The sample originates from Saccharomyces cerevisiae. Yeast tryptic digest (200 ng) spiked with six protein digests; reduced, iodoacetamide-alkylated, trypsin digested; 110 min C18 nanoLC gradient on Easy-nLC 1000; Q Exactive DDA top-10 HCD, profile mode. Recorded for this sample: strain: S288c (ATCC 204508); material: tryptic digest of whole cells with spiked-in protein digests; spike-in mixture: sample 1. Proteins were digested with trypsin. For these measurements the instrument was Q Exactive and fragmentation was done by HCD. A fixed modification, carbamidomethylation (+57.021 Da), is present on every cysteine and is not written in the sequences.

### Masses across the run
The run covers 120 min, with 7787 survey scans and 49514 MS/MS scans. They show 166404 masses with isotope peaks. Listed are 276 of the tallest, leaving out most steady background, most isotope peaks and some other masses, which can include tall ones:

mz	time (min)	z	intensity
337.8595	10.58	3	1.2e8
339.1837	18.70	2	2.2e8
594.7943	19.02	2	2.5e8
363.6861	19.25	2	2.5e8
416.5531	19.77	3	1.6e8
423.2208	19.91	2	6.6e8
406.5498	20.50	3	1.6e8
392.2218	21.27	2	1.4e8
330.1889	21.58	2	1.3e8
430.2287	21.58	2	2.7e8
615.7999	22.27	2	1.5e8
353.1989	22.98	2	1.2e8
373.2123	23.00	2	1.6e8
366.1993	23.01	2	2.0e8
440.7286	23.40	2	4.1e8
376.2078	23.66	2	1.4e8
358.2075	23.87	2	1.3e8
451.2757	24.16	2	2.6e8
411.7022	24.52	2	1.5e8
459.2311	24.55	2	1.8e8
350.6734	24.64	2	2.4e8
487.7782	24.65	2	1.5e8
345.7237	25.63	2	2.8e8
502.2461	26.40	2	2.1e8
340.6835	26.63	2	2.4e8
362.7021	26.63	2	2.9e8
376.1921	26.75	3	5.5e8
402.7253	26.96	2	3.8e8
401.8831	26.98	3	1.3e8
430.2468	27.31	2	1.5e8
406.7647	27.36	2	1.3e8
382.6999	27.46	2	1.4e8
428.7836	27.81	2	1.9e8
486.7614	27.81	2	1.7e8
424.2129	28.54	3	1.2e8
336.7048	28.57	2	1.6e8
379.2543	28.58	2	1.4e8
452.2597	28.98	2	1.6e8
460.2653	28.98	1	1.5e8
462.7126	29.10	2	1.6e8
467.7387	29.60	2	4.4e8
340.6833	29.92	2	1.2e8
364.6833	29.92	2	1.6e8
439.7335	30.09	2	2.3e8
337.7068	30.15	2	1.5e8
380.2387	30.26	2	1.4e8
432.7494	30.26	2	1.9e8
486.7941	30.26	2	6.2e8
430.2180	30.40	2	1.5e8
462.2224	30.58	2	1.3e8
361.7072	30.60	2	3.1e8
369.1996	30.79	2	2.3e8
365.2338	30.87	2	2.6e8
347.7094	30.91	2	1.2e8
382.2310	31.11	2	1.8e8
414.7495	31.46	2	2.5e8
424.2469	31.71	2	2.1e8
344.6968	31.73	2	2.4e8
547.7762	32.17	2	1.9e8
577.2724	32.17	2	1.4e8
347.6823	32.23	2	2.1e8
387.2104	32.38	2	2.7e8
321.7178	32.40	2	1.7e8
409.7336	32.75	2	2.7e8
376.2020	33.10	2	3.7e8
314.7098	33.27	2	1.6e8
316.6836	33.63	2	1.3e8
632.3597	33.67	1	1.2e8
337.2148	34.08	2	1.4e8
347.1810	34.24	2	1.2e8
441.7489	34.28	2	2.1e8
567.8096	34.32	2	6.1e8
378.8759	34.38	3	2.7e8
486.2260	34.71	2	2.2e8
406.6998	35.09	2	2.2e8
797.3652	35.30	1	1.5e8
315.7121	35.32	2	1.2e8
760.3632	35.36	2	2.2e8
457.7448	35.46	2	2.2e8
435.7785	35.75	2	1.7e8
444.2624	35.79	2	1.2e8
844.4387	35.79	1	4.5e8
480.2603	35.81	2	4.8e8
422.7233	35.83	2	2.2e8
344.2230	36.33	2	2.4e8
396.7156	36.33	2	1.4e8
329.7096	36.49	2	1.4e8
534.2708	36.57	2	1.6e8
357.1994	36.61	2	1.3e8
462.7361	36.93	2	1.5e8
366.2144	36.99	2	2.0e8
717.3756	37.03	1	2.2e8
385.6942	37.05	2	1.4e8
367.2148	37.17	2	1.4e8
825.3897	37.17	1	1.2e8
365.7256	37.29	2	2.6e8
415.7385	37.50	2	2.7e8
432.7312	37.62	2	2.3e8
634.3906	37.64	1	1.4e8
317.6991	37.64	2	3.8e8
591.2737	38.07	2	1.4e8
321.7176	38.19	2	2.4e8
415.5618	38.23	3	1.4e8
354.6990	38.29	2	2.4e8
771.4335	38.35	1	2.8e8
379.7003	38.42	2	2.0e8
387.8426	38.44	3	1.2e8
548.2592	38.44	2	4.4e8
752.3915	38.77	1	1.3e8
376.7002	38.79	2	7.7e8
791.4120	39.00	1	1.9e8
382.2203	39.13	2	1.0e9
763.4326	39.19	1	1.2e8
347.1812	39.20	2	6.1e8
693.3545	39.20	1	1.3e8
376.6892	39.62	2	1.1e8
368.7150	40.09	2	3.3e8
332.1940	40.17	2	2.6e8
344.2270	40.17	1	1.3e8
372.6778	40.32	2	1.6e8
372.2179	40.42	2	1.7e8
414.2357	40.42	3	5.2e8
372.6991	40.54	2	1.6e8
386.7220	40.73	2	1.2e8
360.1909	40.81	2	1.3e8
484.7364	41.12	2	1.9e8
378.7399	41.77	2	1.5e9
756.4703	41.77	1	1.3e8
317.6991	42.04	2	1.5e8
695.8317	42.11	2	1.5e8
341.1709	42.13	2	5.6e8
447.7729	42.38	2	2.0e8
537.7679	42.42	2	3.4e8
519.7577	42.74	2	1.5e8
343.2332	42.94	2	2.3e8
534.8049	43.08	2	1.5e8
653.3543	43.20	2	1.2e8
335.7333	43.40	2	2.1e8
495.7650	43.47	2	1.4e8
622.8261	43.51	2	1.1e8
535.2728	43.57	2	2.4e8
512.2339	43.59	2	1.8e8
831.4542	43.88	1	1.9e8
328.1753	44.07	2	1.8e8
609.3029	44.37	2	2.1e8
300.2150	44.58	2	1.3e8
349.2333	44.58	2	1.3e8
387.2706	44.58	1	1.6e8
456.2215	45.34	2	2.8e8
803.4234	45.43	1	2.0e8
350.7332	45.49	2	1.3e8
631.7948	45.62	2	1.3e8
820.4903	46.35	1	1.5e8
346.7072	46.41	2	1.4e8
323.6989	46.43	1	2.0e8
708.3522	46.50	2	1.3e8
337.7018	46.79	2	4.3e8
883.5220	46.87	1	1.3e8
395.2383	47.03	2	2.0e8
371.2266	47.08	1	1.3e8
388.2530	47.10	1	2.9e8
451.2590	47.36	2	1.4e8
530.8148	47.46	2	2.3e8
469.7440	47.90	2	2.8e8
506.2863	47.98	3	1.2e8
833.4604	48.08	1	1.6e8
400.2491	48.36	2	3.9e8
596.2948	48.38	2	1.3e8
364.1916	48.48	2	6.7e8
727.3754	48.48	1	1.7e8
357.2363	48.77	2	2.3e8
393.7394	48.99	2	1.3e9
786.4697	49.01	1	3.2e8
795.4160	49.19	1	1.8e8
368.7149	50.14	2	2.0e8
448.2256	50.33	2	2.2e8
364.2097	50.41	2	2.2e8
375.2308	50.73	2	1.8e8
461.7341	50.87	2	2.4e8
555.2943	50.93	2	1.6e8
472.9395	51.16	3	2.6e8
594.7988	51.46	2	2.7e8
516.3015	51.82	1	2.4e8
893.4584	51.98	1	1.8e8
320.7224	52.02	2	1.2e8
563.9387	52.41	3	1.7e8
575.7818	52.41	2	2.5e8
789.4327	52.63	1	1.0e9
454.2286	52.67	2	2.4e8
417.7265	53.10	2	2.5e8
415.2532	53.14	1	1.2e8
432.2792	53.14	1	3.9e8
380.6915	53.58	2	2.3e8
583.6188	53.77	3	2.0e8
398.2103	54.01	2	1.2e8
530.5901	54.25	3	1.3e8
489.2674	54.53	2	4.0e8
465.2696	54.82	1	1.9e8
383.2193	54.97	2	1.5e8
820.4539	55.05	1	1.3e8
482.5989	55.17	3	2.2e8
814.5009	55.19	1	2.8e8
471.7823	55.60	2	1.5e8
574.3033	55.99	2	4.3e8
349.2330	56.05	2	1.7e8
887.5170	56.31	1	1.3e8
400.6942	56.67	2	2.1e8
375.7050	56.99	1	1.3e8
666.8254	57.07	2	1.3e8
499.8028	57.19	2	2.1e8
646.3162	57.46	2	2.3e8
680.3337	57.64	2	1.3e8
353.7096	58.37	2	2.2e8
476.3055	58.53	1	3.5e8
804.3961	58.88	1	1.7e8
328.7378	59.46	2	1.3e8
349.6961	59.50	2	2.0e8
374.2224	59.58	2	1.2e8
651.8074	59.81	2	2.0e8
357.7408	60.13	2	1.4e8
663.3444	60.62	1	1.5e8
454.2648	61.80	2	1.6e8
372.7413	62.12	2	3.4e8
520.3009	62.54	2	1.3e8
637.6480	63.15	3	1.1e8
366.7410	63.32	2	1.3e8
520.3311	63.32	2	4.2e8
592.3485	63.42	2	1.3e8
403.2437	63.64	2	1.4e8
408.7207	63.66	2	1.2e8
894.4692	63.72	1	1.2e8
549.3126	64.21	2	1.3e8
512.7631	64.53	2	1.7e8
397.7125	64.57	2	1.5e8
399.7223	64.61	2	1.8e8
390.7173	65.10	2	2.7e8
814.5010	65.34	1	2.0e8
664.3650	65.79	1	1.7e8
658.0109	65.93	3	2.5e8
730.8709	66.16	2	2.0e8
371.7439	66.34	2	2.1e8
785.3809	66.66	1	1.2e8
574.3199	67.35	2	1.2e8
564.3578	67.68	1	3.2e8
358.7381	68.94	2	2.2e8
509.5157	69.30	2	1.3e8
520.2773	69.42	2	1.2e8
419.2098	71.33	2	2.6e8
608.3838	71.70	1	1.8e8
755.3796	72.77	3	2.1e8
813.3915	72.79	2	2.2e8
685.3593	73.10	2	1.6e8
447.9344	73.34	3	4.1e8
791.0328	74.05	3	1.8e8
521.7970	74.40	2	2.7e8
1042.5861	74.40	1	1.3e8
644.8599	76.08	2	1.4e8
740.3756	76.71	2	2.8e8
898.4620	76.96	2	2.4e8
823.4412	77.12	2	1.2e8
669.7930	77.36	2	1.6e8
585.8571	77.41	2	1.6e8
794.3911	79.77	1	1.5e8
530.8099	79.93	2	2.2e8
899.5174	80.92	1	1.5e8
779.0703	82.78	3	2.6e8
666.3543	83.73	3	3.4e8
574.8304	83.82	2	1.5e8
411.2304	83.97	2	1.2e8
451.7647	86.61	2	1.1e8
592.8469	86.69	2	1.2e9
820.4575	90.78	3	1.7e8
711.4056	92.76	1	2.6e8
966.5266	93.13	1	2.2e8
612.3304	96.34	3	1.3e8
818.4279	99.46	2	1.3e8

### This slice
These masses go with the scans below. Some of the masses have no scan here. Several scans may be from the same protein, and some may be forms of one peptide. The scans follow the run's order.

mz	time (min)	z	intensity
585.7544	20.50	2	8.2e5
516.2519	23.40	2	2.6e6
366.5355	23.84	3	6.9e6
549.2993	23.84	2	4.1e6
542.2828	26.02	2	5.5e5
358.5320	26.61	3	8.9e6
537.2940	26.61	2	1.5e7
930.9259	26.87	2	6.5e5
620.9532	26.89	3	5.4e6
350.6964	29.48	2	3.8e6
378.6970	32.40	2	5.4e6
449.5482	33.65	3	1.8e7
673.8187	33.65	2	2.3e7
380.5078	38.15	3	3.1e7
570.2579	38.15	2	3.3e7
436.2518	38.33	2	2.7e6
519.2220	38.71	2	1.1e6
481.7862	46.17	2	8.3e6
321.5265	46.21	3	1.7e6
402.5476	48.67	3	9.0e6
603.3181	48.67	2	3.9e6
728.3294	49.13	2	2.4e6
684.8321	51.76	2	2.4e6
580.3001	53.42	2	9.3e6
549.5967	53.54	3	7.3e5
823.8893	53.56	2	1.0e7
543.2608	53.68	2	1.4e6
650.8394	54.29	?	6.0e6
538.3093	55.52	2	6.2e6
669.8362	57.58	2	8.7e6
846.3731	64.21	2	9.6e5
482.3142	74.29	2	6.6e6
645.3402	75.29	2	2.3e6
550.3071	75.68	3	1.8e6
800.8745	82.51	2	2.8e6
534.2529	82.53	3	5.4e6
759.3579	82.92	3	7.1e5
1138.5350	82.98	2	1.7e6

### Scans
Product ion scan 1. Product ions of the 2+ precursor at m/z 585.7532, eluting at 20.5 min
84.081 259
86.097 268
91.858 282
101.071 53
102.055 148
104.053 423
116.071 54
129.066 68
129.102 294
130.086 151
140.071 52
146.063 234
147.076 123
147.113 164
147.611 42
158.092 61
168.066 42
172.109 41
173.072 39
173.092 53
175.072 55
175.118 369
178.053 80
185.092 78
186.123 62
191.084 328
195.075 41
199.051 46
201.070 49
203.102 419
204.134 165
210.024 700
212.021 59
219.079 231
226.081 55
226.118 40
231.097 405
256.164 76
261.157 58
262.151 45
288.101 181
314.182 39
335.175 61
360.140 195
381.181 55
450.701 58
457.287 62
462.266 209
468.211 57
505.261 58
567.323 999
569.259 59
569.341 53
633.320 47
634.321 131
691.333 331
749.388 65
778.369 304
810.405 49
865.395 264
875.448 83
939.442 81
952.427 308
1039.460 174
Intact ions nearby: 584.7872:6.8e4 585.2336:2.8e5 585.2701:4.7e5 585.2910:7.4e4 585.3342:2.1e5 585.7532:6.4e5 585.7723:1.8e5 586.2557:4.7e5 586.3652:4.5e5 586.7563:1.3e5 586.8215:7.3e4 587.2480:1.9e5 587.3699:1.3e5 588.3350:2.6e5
Explained peaks:
175.12	y1
262.15	y2
462.27	y4
634.32	y6
691.33	y7
778.37	y8
865.40	y9
952.43	y10
1039.46	y11
219.08	b2
158.09	y1-NH3
381.18	y8-NH3^2+
468.21	y10-NH3^2+
201.07	b2-H2O
288.10	b3-H2O
191.08	a2
86.10	Imm-L/I
104.05	Imm-M
Possible sequences:
  MSSSSGGDSISR, probability 0.99
Likely also present: TEELQTSSM[+15.9949]K, 2+, precursor 585.27. Ions: y1 147.11, b2 231.10, b3 360.14, y5 569.26, y7 810.41, y8 939.44

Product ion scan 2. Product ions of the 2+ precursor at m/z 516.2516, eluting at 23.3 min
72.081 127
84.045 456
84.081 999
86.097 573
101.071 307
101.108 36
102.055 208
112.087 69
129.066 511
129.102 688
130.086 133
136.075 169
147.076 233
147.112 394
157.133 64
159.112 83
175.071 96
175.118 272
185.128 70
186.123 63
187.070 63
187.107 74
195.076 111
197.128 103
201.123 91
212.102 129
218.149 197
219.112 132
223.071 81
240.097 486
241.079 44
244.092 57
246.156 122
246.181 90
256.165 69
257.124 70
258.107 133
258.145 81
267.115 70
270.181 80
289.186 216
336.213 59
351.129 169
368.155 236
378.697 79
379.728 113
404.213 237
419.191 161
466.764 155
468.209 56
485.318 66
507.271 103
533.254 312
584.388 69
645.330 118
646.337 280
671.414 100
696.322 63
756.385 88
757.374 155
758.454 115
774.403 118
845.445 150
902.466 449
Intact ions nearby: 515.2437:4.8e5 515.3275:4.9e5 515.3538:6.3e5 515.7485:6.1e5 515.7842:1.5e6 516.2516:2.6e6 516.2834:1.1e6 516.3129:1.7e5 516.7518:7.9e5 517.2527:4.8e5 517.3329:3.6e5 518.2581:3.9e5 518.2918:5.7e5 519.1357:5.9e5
Explained peaks:
147.11	y1
218.15	y2
289.19	y3
404.21	y4
533.25	y5
646.34	y6
774.40	y7
258.11	b2
129.10	y1-H2O
130.09	y1-NH3
201.12	y2-NH3
756.39	y7-H2O
757.37	y7-NH3
378.70	y7-H2O^2+
240.10	b2-H2O
241.08	b2-NH3
368.16	b3-H2O
102.06	a1
84.05	Imm-E-H2O
84.08	Imm-K-NH3
86.10	Imm-L/I
101.07	Imm-Q
101.11	Imm-K
Possible sequences:
  EQQLEDAAK, probability 0.99

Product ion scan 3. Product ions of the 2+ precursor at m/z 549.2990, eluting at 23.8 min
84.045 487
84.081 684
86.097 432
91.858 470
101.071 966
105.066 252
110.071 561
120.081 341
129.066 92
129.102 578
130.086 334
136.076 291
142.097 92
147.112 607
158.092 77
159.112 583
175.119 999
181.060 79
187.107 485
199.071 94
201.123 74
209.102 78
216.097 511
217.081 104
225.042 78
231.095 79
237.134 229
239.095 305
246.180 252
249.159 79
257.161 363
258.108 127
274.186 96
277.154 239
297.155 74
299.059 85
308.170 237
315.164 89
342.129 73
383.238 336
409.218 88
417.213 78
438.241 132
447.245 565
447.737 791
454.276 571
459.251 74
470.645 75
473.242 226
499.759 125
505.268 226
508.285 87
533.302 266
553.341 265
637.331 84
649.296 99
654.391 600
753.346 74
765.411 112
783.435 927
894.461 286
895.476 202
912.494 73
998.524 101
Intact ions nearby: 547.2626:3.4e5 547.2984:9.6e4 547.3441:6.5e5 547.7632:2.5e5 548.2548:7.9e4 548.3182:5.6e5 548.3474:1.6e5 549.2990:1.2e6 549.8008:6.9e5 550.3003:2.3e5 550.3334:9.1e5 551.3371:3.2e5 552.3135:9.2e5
Explained peaks:
147.11	y1
246.18	y2
383.24	y3
454.28	y4
553.34	y5
654.39	y6
783.44	y7
998.52	y9
499.76	y9^2+
187.11	b2
315.16	b3
129.10	y1-H2O
130.09	y1-NH3
765.41	y7-H2O
894.46	y8-NH3
447.25	y8-H2O^2+
447.74	y8-NH3^2+
297.16	b3-H2O
159.11	a2
201.12	int. TV
209.10	int. AH
216.10	int. SQ
231.10	int. ET
237.13	int. HV
258.11	int. QE
308.17	int. VAH
409.22	int. TVAH
84.05	Imm-E-H2O
84.08	Imm-K-NH3
101.07	Imm-Q
110.07	Imm-H
Possible sequences:
  VSQETVAHVK, probability 0.99

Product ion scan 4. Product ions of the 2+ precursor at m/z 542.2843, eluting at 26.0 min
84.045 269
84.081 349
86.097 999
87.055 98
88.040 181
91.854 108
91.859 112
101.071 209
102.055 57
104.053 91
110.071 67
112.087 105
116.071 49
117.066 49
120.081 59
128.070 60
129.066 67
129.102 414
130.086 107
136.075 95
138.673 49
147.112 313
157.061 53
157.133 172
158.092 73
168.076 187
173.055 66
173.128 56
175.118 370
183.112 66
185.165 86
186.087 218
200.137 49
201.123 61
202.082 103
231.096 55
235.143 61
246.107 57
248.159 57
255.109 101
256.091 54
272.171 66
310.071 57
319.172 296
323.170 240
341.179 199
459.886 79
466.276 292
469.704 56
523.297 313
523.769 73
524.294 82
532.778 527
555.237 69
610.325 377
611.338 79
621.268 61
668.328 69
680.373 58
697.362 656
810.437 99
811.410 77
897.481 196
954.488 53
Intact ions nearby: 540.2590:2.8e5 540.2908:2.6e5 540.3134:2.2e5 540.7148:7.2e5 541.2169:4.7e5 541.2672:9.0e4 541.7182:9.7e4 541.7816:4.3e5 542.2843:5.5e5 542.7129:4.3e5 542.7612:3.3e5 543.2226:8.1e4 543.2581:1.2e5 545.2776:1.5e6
Explained peaks:
175.12	y1
272.17	y2
466.28	y4
523.30	y5
610.33	y6
697.36	y7
810.44	y8
897.48	y9
954.49	y10
186.09	b2
168.08	b2-H2O
255.11	b3-H2O
256.09	b3-NH3
101.07	a1
158.09	a2
532.78	parent-H2O^2+
173.13	int. SI-CO
183.11	int. SI-H2O
201.12	int. SI
84.05	Imm-Q-NH3
86.10	Imm-L/I
112.09	Imm-R-NH3
Possible sequences:
  QGSISSGPPPR isolated at M+1, probability 0.99

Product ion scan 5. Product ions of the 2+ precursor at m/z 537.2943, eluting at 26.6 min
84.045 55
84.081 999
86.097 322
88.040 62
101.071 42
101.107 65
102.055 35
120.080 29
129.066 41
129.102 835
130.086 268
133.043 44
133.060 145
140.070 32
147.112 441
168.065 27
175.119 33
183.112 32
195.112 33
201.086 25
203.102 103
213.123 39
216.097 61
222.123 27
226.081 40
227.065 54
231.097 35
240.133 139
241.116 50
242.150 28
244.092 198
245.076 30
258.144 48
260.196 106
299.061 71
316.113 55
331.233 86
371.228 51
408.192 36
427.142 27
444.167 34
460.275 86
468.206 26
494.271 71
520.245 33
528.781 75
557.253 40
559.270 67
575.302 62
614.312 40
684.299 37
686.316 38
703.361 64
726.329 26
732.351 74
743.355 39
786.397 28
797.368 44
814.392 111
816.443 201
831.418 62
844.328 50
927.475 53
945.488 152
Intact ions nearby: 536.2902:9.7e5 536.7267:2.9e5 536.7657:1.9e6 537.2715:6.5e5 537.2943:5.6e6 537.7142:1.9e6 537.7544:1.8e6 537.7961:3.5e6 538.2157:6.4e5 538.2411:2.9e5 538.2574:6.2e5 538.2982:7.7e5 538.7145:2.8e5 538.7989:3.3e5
Explained peaks:
147.11	y1
260.20	y2
331.23	y3
460.28	y4
575.30	y5
703.36	y6
816.44	y7
945.49	y8
258.14	b2
371.23	b3
614.31	b5
743.36	b6
814.39	b7
927.48	b8
129.10	y1-H2O
130.09	y1-NH3
240.13	b2-H2O
241.12	b2-NH3
726.33	b6-NH3
797.37	b7-NH3
101.11	a1
786.40	a7
528.78	parent-NH3^2+
316.11	int. DEA
84.05	Imm-E-H2O
84.08	Imm-K-NH3
86.10	Imm-L/I
88.04	Imm-D
101.07	Imm-Q
102.06	Imm-E
Possible sequences:
  KELQDEAIK, probability 0.99

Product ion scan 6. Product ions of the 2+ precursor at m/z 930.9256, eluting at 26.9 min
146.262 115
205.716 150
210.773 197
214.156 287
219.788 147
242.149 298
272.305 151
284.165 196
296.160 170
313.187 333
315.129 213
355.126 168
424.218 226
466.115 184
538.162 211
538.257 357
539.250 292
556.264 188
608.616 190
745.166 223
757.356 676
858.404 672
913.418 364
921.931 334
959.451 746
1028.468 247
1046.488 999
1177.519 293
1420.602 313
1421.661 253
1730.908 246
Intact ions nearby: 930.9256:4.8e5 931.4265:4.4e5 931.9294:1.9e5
Explained peaks:
757.36	y8
858.40	y9
959.45	y10
1046.49	y11
1177.52	y12
1420.60	y14
242.15	b2
313.19	b3
556.26	b5
1028.47	y11-H2O
296.16	b3-NH3
424.22	b4-NH3
538.26	b5-H2O
539.25	b5-NH3
214.16	a2
921.93	parent-H2O^2+
315.13	int. AQD
Possible sequences:
  QLAQDQMSTTGSNSAGHK, probability 0.99

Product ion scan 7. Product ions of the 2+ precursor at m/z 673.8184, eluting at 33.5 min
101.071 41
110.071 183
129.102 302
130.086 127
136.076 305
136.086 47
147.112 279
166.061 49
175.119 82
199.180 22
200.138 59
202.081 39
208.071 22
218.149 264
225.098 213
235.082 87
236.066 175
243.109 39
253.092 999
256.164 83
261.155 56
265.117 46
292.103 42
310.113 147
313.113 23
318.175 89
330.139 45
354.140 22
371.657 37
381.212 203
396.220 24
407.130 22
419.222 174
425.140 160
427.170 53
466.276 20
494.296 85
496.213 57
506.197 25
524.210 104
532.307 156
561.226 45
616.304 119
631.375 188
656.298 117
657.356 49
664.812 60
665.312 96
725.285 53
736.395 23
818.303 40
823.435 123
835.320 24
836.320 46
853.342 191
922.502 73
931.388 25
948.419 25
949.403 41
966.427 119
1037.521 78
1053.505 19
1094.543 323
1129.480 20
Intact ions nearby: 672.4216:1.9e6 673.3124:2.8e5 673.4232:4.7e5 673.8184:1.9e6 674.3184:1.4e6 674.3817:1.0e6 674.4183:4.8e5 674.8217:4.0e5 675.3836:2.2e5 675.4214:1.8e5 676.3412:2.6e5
Explained peaks:
147.11	y1
218.15	y2
381.21	y3
494.30	y4
736.40	y6
823.44	y7
922.50	y8
1037.52	y9
1094.54	y10
616.30	y11^2+
253.09	b2
310.11	b3
425.14	b4
524.21	b5
725.29	b7
853.34	b8
427.17	b8^2+
966.43	b9
1129.48	b10
129.10	y1-H2O
130.09	y1-NH3
200.14	y2-H2O
235.08	b2-H2O
292.10	b3-H2O
407.13	b4-H2O
506.20	b5-H2O
354.14	b7-H2O^2+
835.32	b8-H2O
836.32	b8-NH3
948.42	b9-H2O
949.40	b9-NH3
225.10	a2
496.21	a5
664.81	parent-H2O^2+
665.31	parent-NH3^2+
202.08	int. SN
243.11	int. NQ
330.14	int. SNQ
101.07	Imm-Q
110.07	Imm-H
136.08	Imm-Y
Possible sequences:
  DHGDVSNQLYAK, probability 0.99

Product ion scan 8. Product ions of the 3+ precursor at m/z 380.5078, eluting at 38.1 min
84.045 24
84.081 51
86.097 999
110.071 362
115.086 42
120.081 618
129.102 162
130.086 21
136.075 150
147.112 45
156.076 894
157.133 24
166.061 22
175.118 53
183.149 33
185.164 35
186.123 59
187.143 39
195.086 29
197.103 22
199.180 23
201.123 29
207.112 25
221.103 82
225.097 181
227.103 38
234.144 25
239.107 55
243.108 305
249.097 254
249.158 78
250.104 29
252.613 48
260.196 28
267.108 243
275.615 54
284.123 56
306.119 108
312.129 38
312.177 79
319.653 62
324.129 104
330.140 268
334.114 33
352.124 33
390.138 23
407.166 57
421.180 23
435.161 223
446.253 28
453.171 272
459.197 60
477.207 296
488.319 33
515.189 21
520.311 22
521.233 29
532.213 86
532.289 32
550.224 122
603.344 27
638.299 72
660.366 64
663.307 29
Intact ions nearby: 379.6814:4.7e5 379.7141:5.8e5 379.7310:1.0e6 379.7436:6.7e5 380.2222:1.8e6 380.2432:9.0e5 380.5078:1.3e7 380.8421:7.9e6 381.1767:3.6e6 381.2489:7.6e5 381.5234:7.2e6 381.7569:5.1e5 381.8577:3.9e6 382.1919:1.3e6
Explained peaks:
156.08	y1
243.11	y2
330.14	y3
477.21	y4
239.11	y4^2+
267.11	b2
324.13	b3
453.17	b4
550.22	b5
275.62	b5^2+
663.31	b6
225.10	y2-H2O
312.13	y3-H2O
459.20	y4-H2O
249.10	b2-H2O
306.12	b3-H2O
435.16	b4-H2O
532.21	b5-H2O
195.09	int. HG
227.10	int. EP
284.12	int. GEP
421.18	int. HGEP
84.05	Imm-E-H2O
86.10	Imm-L/I
110.07	Imm-H
120.08	Imm-F
Possible sequences:
  EHGEPLFSSH, probability 0.99

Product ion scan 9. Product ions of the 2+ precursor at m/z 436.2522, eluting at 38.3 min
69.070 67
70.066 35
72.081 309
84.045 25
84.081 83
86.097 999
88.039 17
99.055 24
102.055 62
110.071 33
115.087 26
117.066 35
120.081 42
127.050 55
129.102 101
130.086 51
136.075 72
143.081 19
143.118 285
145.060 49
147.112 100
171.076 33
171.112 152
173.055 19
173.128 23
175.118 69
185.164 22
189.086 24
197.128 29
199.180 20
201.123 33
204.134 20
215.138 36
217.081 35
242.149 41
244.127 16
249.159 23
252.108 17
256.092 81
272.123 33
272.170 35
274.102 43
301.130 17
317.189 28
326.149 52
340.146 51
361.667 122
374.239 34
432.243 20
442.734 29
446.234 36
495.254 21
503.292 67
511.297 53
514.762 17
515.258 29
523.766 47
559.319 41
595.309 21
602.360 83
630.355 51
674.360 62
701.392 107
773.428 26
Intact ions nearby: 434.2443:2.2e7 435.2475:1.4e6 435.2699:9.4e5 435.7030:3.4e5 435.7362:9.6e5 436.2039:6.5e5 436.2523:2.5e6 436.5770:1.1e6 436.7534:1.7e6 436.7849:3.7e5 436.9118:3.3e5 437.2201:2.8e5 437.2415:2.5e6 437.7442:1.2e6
Explained peaks:
175.12	y1
317.19	y3
446.23	y4
559.32	y5
630.36	y6
701.39	y7
171.11	b2
242.15	b3
143.12	a2
115.09	int. AA-CO
143.08	int. AA
272.12	int. EAA
72.08	Imm-V
84.05	Imm-E-H2O
86.10	Imm-L/I
102.06	Imm-E
Possible sequences:
  AVAALEAAR, probability 0.99

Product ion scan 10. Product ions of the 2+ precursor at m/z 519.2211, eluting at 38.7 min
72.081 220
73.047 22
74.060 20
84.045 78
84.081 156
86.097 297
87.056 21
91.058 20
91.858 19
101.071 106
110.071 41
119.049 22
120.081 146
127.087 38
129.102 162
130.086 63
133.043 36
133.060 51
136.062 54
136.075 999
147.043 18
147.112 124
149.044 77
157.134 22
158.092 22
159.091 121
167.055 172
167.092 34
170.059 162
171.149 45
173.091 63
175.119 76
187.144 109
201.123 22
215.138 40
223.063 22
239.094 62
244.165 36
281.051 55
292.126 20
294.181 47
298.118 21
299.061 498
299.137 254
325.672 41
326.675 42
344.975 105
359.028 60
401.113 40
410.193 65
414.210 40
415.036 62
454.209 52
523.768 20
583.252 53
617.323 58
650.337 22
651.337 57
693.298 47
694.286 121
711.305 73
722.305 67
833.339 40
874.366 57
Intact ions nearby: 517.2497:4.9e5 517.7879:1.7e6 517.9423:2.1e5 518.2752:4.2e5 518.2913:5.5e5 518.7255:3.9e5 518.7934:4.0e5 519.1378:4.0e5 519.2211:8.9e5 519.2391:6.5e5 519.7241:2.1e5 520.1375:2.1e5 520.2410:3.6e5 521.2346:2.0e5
Explained peaks:
147.11	y1
294.18	y2
454.21	y3
583.25	y4
292.13	y4^2+
711.31	y5
874.37	y6
129.10	y1-H2O
130.09	y1-NH3
693.30	y5-H2O
694.29	y5-NH3
299.14	a2
84.05	Imm-E-H2O
84.08	Imm-K-NH3
101.07	Imm-Q
120.08	Imm-F
133.04	Imm-C(cam)
136.08	Imm-Y
Possible sequences:
  YYQECFK, probability 0.99

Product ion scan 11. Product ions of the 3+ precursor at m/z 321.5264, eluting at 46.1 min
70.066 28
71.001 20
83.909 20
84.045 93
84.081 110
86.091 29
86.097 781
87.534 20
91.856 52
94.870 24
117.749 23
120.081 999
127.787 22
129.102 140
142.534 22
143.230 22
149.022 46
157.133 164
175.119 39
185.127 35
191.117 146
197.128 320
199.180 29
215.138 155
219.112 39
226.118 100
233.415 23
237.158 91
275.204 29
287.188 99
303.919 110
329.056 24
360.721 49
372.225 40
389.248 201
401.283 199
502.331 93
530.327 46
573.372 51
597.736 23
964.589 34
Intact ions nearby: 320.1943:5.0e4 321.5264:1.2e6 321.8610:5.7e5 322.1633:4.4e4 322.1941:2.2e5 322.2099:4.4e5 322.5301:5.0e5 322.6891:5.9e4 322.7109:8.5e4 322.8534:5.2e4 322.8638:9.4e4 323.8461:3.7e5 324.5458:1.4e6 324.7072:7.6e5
Explained peaks:
275.20	y2
389.25	y3
502.33	y4
573.37	y5
287.19	y5^2+
360.72	y6^2+
129.10	y1-H2O
372.23	y3-NH3
215.14	a2
157.13	int. AI-CO
185.13	int. AI
191.12	int. FA-CO
219.11	int. FA
84.05	Imm-E-H2O
84.08	Imm-K-NH3
86.10	Imm-L/I
120.08	Imm-F
Possible sequences:
  ELFAINKK, probability 0.99

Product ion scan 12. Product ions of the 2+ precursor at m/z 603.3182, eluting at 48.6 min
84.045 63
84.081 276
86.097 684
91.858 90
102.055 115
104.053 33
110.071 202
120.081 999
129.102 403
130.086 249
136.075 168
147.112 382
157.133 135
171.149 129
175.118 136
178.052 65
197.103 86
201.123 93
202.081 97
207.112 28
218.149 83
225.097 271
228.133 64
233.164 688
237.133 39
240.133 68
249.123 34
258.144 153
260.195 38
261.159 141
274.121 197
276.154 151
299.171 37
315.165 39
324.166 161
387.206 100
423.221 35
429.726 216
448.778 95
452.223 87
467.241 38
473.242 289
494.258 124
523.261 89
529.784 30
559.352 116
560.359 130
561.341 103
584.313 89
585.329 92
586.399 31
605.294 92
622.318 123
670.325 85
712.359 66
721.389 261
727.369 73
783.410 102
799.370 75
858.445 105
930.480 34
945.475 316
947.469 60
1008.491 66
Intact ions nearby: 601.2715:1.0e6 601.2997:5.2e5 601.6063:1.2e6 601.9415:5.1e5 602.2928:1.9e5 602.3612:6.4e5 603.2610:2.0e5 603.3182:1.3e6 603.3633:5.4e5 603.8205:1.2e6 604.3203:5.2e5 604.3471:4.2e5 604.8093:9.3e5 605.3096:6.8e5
Explained peaks:
147.11	y1
276.15	y2
423.22	y3
494.26	y4
622.32	y5
721.39	y6
858.45	y7
429.73	y7^2+
945.48	y8
473.24	y8^2+
529.78	y9^2+
261.16	b2
584.31	b5
783.41	b7
930.48	b8
129.10	y1-H2O
130.09	y1-NH3
258.14	y2-H2O
605.29	y5-NH3
467.24	b4-H2O
233.16	a2
197.10	int. SH-CO
201.12	int. IS
225.10	int. SH
228.13	int. VQ
237.13	int. HV
299.17	int. VQA
324.17	int. SHV
452.22	int. SHVQ
84.05	Imm-E-H2O
84.08	Imm-K-NH3
86.10	Imm-L/I
102.06	Imm-E
110.07	Imm-H
120.08	Imm-F
Possible sequences:
  FISHVQAFEK, probability 0.99

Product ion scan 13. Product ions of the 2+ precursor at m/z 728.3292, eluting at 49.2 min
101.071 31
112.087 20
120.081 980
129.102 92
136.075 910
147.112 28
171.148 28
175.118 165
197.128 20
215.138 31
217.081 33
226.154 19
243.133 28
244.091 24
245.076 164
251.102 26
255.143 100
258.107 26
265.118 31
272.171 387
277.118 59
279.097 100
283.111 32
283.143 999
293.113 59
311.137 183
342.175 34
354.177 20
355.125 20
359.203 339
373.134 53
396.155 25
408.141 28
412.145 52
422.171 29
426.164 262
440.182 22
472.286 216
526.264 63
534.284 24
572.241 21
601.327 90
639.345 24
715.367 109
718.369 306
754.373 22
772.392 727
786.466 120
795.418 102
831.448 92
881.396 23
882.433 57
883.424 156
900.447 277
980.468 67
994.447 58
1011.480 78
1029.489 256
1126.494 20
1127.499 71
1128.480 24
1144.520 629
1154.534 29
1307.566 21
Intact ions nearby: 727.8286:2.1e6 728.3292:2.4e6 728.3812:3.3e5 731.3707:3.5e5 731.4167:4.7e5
Explained peaks: none made
Possible sequences: no reliable match

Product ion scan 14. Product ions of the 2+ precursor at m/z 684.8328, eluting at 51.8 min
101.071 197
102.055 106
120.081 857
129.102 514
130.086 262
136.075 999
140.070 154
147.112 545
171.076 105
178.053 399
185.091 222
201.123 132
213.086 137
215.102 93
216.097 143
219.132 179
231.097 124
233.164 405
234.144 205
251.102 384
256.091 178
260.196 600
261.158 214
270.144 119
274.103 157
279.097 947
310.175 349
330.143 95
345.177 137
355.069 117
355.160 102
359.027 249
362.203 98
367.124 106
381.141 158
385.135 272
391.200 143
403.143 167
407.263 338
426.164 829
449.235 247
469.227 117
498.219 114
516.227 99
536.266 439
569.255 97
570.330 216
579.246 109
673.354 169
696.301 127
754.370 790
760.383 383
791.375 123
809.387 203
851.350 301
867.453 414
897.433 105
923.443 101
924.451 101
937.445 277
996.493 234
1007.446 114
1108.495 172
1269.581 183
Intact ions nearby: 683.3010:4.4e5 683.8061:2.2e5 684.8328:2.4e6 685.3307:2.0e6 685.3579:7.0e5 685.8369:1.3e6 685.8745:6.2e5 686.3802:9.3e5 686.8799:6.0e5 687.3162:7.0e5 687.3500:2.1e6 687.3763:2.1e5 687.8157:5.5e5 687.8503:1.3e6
Explained peaks:
147.11	y1
234.14	y2
362.20	y3
449.24	y4
536.27	y5
754.37	y7
867.45	y8
996.49	y9
1269.58	y12
215.10	b2
129.10	y1-H2O
130.09	y1-NH3
345.18	y3-NH3
355.16	b4-H2O
256.09	int. N[+0.9840]GT-H2O
274.10	int. N[+0.9840]GT
403.14	int. N[+0.9840]GTE
101.07	Imm-Q
102.06	Imm-E
120.08	Imm-F
Possible sequences:
  VN[+0.9840]GTELAFSSQSK, probability 0.99

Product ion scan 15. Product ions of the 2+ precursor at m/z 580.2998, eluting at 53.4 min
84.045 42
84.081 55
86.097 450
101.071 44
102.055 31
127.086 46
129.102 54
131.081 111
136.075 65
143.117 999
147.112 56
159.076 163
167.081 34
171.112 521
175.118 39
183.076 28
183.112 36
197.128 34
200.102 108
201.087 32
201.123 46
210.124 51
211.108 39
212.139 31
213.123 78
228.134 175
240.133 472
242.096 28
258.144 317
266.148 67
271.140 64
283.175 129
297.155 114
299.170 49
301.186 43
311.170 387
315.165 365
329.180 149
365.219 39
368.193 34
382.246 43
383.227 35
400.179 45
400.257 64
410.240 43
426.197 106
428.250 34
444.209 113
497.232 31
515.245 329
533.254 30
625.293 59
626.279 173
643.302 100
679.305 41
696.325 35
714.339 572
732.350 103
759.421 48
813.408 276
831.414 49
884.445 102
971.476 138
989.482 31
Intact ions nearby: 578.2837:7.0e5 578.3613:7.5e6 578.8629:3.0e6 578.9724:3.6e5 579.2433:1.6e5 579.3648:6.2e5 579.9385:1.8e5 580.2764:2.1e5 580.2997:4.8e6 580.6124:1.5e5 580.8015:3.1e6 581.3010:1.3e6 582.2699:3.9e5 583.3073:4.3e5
Explained peaks:
147.11	y1
533.25	y5
258.14	b2
129.10	y1-H2O
201.12	y2-NH3
515.25	y5-H2O
315.17	y6-NH3^2+
884.45	y8-H2O
240.13	b2-H2O
368.19	b3-H2O
497.23	b4-NH3
84.05	Imm-E-H2O
84.08	Imm-K-NH3
86.10	Imm-L/I
101.07	Imm-Q
102.06	Imm-E
Possible sequences:
  KEQQLEDAAK, probability 0.85
  anything else, probability 0.15

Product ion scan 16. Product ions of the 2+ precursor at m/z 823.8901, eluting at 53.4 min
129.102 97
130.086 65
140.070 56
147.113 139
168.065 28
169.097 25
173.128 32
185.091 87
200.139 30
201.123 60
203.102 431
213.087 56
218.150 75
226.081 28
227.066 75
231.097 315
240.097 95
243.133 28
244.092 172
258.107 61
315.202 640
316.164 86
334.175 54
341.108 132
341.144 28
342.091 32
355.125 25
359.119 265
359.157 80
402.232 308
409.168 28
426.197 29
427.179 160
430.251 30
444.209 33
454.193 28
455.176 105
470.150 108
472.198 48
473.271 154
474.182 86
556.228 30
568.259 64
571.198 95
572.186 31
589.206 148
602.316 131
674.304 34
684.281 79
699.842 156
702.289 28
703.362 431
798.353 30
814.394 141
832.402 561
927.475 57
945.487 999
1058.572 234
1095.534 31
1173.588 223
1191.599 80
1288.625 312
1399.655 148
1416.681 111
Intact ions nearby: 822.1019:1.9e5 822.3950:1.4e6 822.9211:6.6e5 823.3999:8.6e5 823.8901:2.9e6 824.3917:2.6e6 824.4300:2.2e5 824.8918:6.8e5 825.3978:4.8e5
Explained peaks:
147.11	y1
218.15	y2
315.20	y3
402.23	y4
473.27	y5
602.32	y6
703.36	y7
832.40	y8
945.49	y9
1058.57	y10
1173.59	y11
1288.63	y12
1416.68	y13
231.10	b2
359.16	b3
474.18	b4
589.21	b5
702.29	b6
129.10	y1-H2O
130.09	y1-NH3
200.14	y2-H2O
201.12	y2-NH3
814.39	y8-H2O
927.48	y9-H2O
1399.66	y13-NH3
699.84	y13-H2O^2+
213.09	b2-H2O
341.14	b3-H2O
571.20	b5-H2O
572.19	b5-NH3
684.28	b6-H2O
798.35	b7-NH3
203.10	a2
169.10	int. PA
185.09	int. SP
240.10	int. EQ-H2O
243.13	int. LE
244.09	int. QD
258.11	int. EQ
359.12	int. QDD
Possible sequences:
  TEQDDILETEASPAK, probability 0.99

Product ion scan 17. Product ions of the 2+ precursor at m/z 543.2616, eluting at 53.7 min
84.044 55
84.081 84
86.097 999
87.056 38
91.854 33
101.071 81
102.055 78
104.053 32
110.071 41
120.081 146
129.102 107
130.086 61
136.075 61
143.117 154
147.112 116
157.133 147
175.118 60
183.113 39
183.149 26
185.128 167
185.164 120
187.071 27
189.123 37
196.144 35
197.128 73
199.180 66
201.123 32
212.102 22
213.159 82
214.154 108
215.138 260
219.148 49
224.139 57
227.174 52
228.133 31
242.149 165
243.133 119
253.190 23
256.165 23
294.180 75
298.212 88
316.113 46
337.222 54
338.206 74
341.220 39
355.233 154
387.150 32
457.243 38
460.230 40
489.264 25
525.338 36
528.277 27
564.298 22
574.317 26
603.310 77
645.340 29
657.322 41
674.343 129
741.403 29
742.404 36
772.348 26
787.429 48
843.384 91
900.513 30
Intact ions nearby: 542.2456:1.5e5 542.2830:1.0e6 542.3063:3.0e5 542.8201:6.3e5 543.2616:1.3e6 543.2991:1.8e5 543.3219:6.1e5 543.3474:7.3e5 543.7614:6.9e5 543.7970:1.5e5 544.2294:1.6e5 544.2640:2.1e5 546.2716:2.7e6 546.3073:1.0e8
Explained peaks:
147.11	y1
294.18	y2
457.24	y3
528.28	y4
657.32	y5
772.35	y6
843.38	y7
243.13	b2
129.10	y1-H2O
130.09	y1-NH3
215.14	a2
316.11	int. EAD
387.15	int. ADEA
84.04	Imm-E-H2O
84.08	Imm-K-NH3
86.10	Imm-L/I
102.06	Imm-E
120.08	Imm-F
136.08	Imm-Y
Possible sequences:
  LEADEAYFK, probability 0.98

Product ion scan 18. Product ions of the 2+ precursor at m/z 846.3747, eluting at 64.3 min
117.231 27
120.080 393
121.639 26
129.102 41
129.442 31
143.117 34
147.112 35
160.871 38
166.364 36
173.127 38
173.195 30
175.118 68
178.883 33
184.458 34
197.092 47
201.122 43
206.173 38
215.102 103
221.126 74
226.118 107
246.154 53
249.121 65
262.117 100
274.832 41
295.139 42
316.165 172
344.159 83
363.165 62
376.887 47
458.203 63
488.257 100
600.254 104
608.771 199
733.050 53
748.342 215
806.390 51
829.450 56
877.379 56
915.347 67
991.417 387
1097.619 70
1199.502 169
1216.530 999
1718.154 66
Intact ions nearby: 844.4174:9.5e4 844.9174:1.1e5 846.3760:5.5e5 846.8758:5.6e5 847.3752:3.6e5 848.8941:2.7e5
Explained peaks:
175.12	y1
246.15	y2
488.26	y4
748.34	y6
877.38	y7
991.42	y8
1216.53	y10
608.77	y10^2+
215.10	b2
1199.50	y10-NH3
600.25	y10-NH3^2+
197.09	b2-H2O
344.16	b3-H2O
458.20	b4-H2O
221.13	int. TF-CO
226.12	int. PQ
249.12	int. TF
262.12	int. FN
363.17	int. TFN
120.08	Imm-F
Possible sequences:
  [+42.0106]-ATFNPQNEMENQAR, probability 0.99

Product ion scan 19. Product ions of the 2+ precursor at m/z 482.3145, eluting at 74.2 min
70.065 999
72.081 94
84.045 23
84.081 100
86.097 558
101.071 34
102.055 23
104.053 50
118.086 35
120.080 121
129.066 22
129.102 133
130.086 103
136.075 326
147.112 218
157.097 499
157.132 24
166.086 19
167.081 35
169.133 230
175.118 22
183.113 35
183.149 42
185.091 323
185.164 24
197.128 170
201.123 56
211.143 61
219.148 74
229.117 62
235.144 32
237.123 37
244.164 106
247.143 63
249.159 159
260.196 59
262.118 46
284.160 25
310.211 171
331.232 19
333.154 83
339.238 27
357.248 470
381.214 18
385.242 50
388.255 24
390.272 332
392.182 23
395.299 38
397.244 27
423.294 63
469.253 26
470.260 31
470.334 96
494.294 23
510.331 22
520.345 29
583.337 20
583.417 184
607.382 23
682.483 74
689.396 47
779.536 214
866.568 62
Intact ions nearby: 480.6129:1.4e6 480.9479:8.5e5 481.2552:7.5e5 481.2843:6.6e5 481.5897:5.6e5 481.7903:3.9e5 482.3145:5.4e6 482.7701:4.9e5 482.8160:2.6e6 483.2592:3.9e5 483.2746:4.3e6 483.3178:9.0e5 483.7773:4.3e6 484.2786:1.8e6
Explained peaks:
147.11	y1
260.20	y2
357.25	y3
470.33	y4
583.42	y5
682.48	y6
779.54	y7
390.27	y7^2+
866.57	y8
185.09	b2
381.21	b4
494.29	b5
607.38	b6
129.10	y1-H2O
130.09	y1-NH3
339.24	y3-H2O
167.08	b2-H2O
157.10	a2
169.13	int. PV-CO
183.15	int. LP-CO
197.13	int. PV
211.14	int. LP
284.16	int. SPV
310.21	int. PVL
397.24	int. SPVL
423.29	int. PVLL
520.35	int. PVLLP
70.07	Imm-P
72.08	Imm-V
84.08	Imm-K-NH3
86.10	Imm-L/I
Possible sequences:
  PSPVLLPLK, probability 0.99

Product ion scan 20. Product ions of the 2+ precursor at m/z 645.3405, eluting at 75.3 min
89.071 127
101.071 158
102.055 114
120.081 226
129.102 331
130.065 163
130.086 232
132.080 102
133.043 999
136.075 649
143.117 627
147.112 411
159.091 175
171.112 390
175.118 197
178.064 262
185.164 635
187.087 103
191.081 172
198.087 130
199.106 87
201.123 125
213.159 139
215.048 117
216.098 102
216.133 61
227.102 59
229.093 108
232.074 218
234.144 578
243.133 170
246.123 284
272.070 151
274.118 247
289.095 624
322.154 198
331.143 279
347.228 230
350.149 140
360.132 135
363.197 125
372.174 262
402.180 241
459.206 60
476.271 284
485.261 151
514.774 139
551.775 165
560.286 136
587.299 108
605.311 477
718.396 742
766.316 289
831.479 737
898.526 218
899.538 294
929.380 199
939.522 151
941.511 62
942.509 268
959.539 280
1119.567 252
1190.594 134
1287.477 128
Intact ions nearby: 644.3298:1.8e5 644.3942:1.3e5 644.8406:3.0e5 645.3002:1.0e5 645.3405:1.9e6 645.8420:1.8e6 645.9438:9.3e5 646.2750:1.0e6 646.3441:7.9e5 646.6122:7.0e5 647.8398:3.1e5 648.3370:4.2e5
Explained peaks:
147.11	y1
234.14	y2
347.23	y3
476.27	y4
605.31	y5
718.40	y6
831.48	y7
959.54	y8
1119.57	y9
560.29	y9^2+
1190.59	y10
171.11	b2
331.14	b3
459.21	b4
129.10	y1-H2O
130.09	y1-NH3
216.13	y2-H2O
587.30	y5-H2O
942.51	y8-NH3
551.78	y9-NH3^2+
143.12	a2
360.13	int. ACQ
372.17	int. LEE
402.18	int. CQL
485.26	int. LLEE
101.07	Imm-Q
102.06	Imm-E
133.04	Imm-C(cam)
Possible sequences:
  VACQLLEEISK, probability 0.99

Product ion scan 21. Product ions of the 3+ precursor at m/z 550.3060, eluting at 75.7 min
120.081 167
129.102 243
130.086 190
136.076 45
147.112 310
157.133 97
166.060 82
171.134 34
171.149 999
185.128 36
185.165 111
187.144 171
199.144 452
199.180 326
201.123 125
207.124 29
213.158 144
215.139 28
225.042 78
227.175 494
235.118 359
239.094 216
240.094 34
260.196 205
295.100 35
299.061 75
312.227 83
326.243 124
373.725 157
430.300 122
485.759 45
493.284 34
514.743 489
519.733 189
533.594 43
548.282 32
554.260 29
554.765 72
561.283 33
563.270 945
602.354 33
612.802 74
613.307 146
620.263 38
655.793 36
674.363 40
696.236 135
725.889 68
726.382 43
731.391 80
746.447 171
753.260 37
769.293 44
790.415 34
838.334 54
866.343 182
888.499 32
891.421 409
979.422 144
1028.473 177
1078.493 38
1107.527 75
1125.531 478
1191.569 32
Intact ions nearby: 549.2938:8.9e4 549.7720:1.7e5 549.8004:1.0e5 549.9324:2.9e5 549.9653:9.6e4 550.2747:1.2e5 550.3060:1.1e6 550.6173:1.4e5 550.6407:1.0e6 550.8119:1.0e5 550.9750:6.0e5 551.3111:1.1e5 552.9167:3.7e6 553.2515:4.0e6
Explained peaks:
147.11	y1
260.20	y2
187.14	y3^2+
430.30	y4
602.35	y6
731.39	y7
891.42	y8
1028.47	y9
514.74	y9^2+
1125.53	y10
563.27	y10^2+
612.80	y11^2+
725.89	y13^2+
199.14	b2
312.23	b3
129.10	y1-H2O
130.09	y1-NH3
1107.53	y10-H2O
554.26	y10-H2O^2+
171.15	a2
185.17	int. VL-CO
199.18	int. LL-CO
207.12	int. PH-CO
213.16	int. VL
227.18	int. LL
235.12	int. PH
326.24	int. VLL
696.24	int. PHCEGD
Possible sequences:
  VVLLVPHCEGDGILK, probability 0.99

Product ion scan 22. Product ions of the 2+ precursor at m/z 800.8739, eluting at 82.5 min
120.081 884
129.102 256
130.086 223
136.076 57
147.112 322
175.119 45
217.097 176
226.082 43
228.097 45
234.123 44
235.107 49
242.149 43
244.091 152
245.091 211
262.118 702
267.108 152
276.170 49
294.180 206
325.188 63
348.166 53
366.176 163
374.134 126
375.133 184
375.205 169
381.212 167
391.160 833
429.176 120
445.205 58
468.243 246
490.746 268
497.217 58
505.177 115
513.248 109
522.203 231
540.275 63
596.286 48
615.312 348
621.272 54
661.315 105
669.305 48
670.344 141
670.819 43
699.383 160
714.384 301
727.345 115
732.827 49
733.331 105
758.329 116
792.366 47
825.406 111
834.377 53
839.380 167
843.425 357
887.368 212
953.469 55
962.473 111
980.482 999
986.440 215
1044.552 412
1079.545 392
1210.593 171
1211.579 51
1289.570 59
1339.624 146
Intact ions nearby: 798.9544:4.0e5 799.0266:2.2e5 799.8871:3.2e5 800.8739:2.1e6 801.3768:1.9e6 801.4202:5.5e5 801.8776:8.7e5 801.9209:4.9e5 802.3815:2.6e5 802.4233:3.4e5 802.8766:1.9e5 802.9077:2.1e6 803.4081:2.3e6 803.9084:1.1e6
Explained peaks:
147.11	y1
294.18	y2
381.21	y3
468.24	y4
615.31	y5
714.38	y6
843.43	y7
980.48	y8
490.75	y8^2+
1079.55	y9
540.28	y9^2+
1210.59	y10
1339.62	y11
727.35	y12^2+
262.12	b2
391.16	b3
522.20	b4
621.27	b5
758.33	b6
887.37	b7
986.44	b8
129.10	y1-H2O
130.09	y1-NH3
276.17	y2-H2O
825.41	y7-H2O
962.47	y8-H2O
661.32	y11-H2O^2+
245.09	b2-NH3
374.13	b3-NH3
505.18	b4-NH3
1289.57	b11-H2O
234.12	a2
792.37	parent-NH3^2+
217.10	int. FS-H2O
226.08	int. NE-H2O
235.11	int. FS
244.09	int. NE
267.11	int. HE
348.17	int. VHE-H2O
366.18	int. VHE
375.13	int. NEM
497.22	int. EMVH
513.25	int. HEVF
120.08	Imm-F
Possible sequences:
  FNEMVHEVFSSFK, probability 0.99

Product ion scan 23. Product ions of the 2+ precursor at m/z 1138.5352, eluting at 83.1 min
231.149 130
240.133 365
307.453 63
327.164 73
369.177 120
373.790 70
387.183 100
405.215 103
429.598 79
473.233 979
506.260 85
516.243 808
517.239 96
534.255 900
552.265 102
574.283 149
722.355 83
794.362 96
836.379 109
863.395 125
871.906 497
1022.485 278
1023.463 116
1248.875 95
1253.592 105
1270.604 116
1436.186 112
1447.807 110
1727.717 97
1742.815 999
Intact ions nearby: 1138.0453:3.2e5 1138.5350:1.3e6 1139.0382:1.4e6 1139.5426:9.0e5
Explained peaks:
473.23	y4
574.28	y5
836.38	y7
1742.82	y15
871.91	y15^2+
387.18	b3
534.26	b4
863.40	y15-NH3^2+
369.18	b3-H2O
516.24	b4-H2O
517.24	b4-NH3
506.26	a4
552.27	int. PPLED
Possible sequences:
  [+42.0106]-SEKFPPLEDQNIDFTPNDK, probability 0.90

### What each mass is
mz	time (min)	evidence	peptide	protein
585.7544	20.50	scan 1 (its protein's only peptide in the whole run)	MSSSSGGDSISR	IGO2 (rests on one peptide)
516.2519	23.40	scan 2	EQQLEDAAK	CLC1
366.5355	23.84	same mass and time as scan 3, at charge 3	VSQETVAHVK	GRX2
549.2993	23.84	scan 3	VSQETVAHVK	GRX2
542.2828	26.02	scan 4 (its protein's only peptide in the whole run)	QGSISSGPPPR isolated at M+1	IGO2 (rests on one peptide)
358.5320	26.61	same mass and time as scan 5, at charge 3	KELQDEAIK	CLC1
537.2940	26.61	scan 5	KELQDEAIK	CLC1
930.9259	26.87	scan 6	QLAQDQMSTTGSNSAGHK	CLU1
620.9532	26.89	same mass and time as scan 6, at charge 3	QLAQDQMSTTGSNSAGHK	CLU1
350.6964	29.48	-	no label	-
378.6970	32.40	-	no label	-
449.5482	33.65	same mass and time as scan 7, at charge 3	DHGDVSNQLYAK	VMA2
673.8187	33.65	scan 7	DHGDVSNQLYAK	VMA2
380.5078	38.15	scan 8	EHGEPLFSSH	FBA1
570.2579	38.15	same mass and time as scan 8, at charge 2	EHGEPLFSSH	FBA1
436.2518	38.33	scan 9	AVAALEAAR	FBA1
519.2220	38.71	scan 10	YYQECFK	RGD2
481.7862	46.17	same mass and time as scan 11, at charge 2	ELFAINKK	VMA2
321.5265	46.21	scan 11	ELFAINKK	VMA2
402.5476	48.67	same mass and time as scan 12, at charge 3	FISHVQAFEK	CLU1
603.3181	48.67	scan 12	FISHVQAFEK	CLU1
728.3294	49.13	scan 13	no label	-
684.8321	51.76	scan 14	VN[+0.9840]GTELAFSSQSK	CLU1
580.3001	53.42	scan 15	KEQQLEDAAK	CLC1
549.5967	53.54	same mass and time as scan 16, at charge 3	TEQDDILETEASPAK	CLC1
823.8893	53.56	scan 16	TEQDDILETEASPAK	CLC1
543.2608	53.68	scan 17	LEADEAYFK	FBA1
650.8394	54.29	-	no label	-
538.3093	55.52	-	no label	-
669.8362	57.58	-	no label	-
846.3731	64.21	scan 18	[+42.0106]-ATFNPQNEMENQAR	PAR32
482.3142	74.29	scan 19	PSPVLLPLK	PAR32
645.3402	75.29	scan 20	VACQLLEEISK	RCL1
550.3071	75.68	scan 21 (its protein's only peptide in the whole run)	VVLLVPHCEGDGILK	SUA5 (rests on one peptide)
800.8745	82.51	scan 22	FNEMVHEVFSSFK	CLU1
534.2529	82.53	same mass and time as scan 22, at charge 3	FNEMVHEVFSSFK	CLU1
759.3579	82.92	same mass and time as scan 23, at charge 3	[+42.0106]-SEKFPPLEDQNIDFTPNDK	CLC1
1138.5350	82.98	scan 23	[+42.0106]-SEKFPPLEDQNIDFTPNDK	CLC1

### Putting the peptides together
- Scans 1 and 4: 2 peptides of mRNA stability protein IGO2 (IGO2, Q9P305). These scans cover residues 105-127 of its 131 residues.
- Scans 2, 5, 15, 16 and 23: 5 peptides of Clathrin light chain (CLC1, P17891). These scans cover residues 2-20, 41-55, 144-152 and 165-174 of its 233 residues.
- Scans 6, 12, 14 and 22: 4 peptides of Clustered mitochondria protein 1 (CLU1, Q03690). These scans cover residues 186-198, 302-311, 559-571 and 1211-1228 of its 1277 residues.
- Scans 7 and 11: 2 peptides of V-type proton ATPase subunit B (VMA2, P16140). These scans cover residues 7-14 and 395-406 of its 517 residues.
- Scans 8, 9 and 17: 3 peptides of Fructose-bisphosphate aldolase (FBA1, P14540). These scans cover residues 44-52 and 124-142 of its 359 residues.
- Scans 18 and 19: 2 peptides of Protein PAR32 (PAR32, Q12515). These scans cover residues 2-15 and 38-46 of its 295 residues.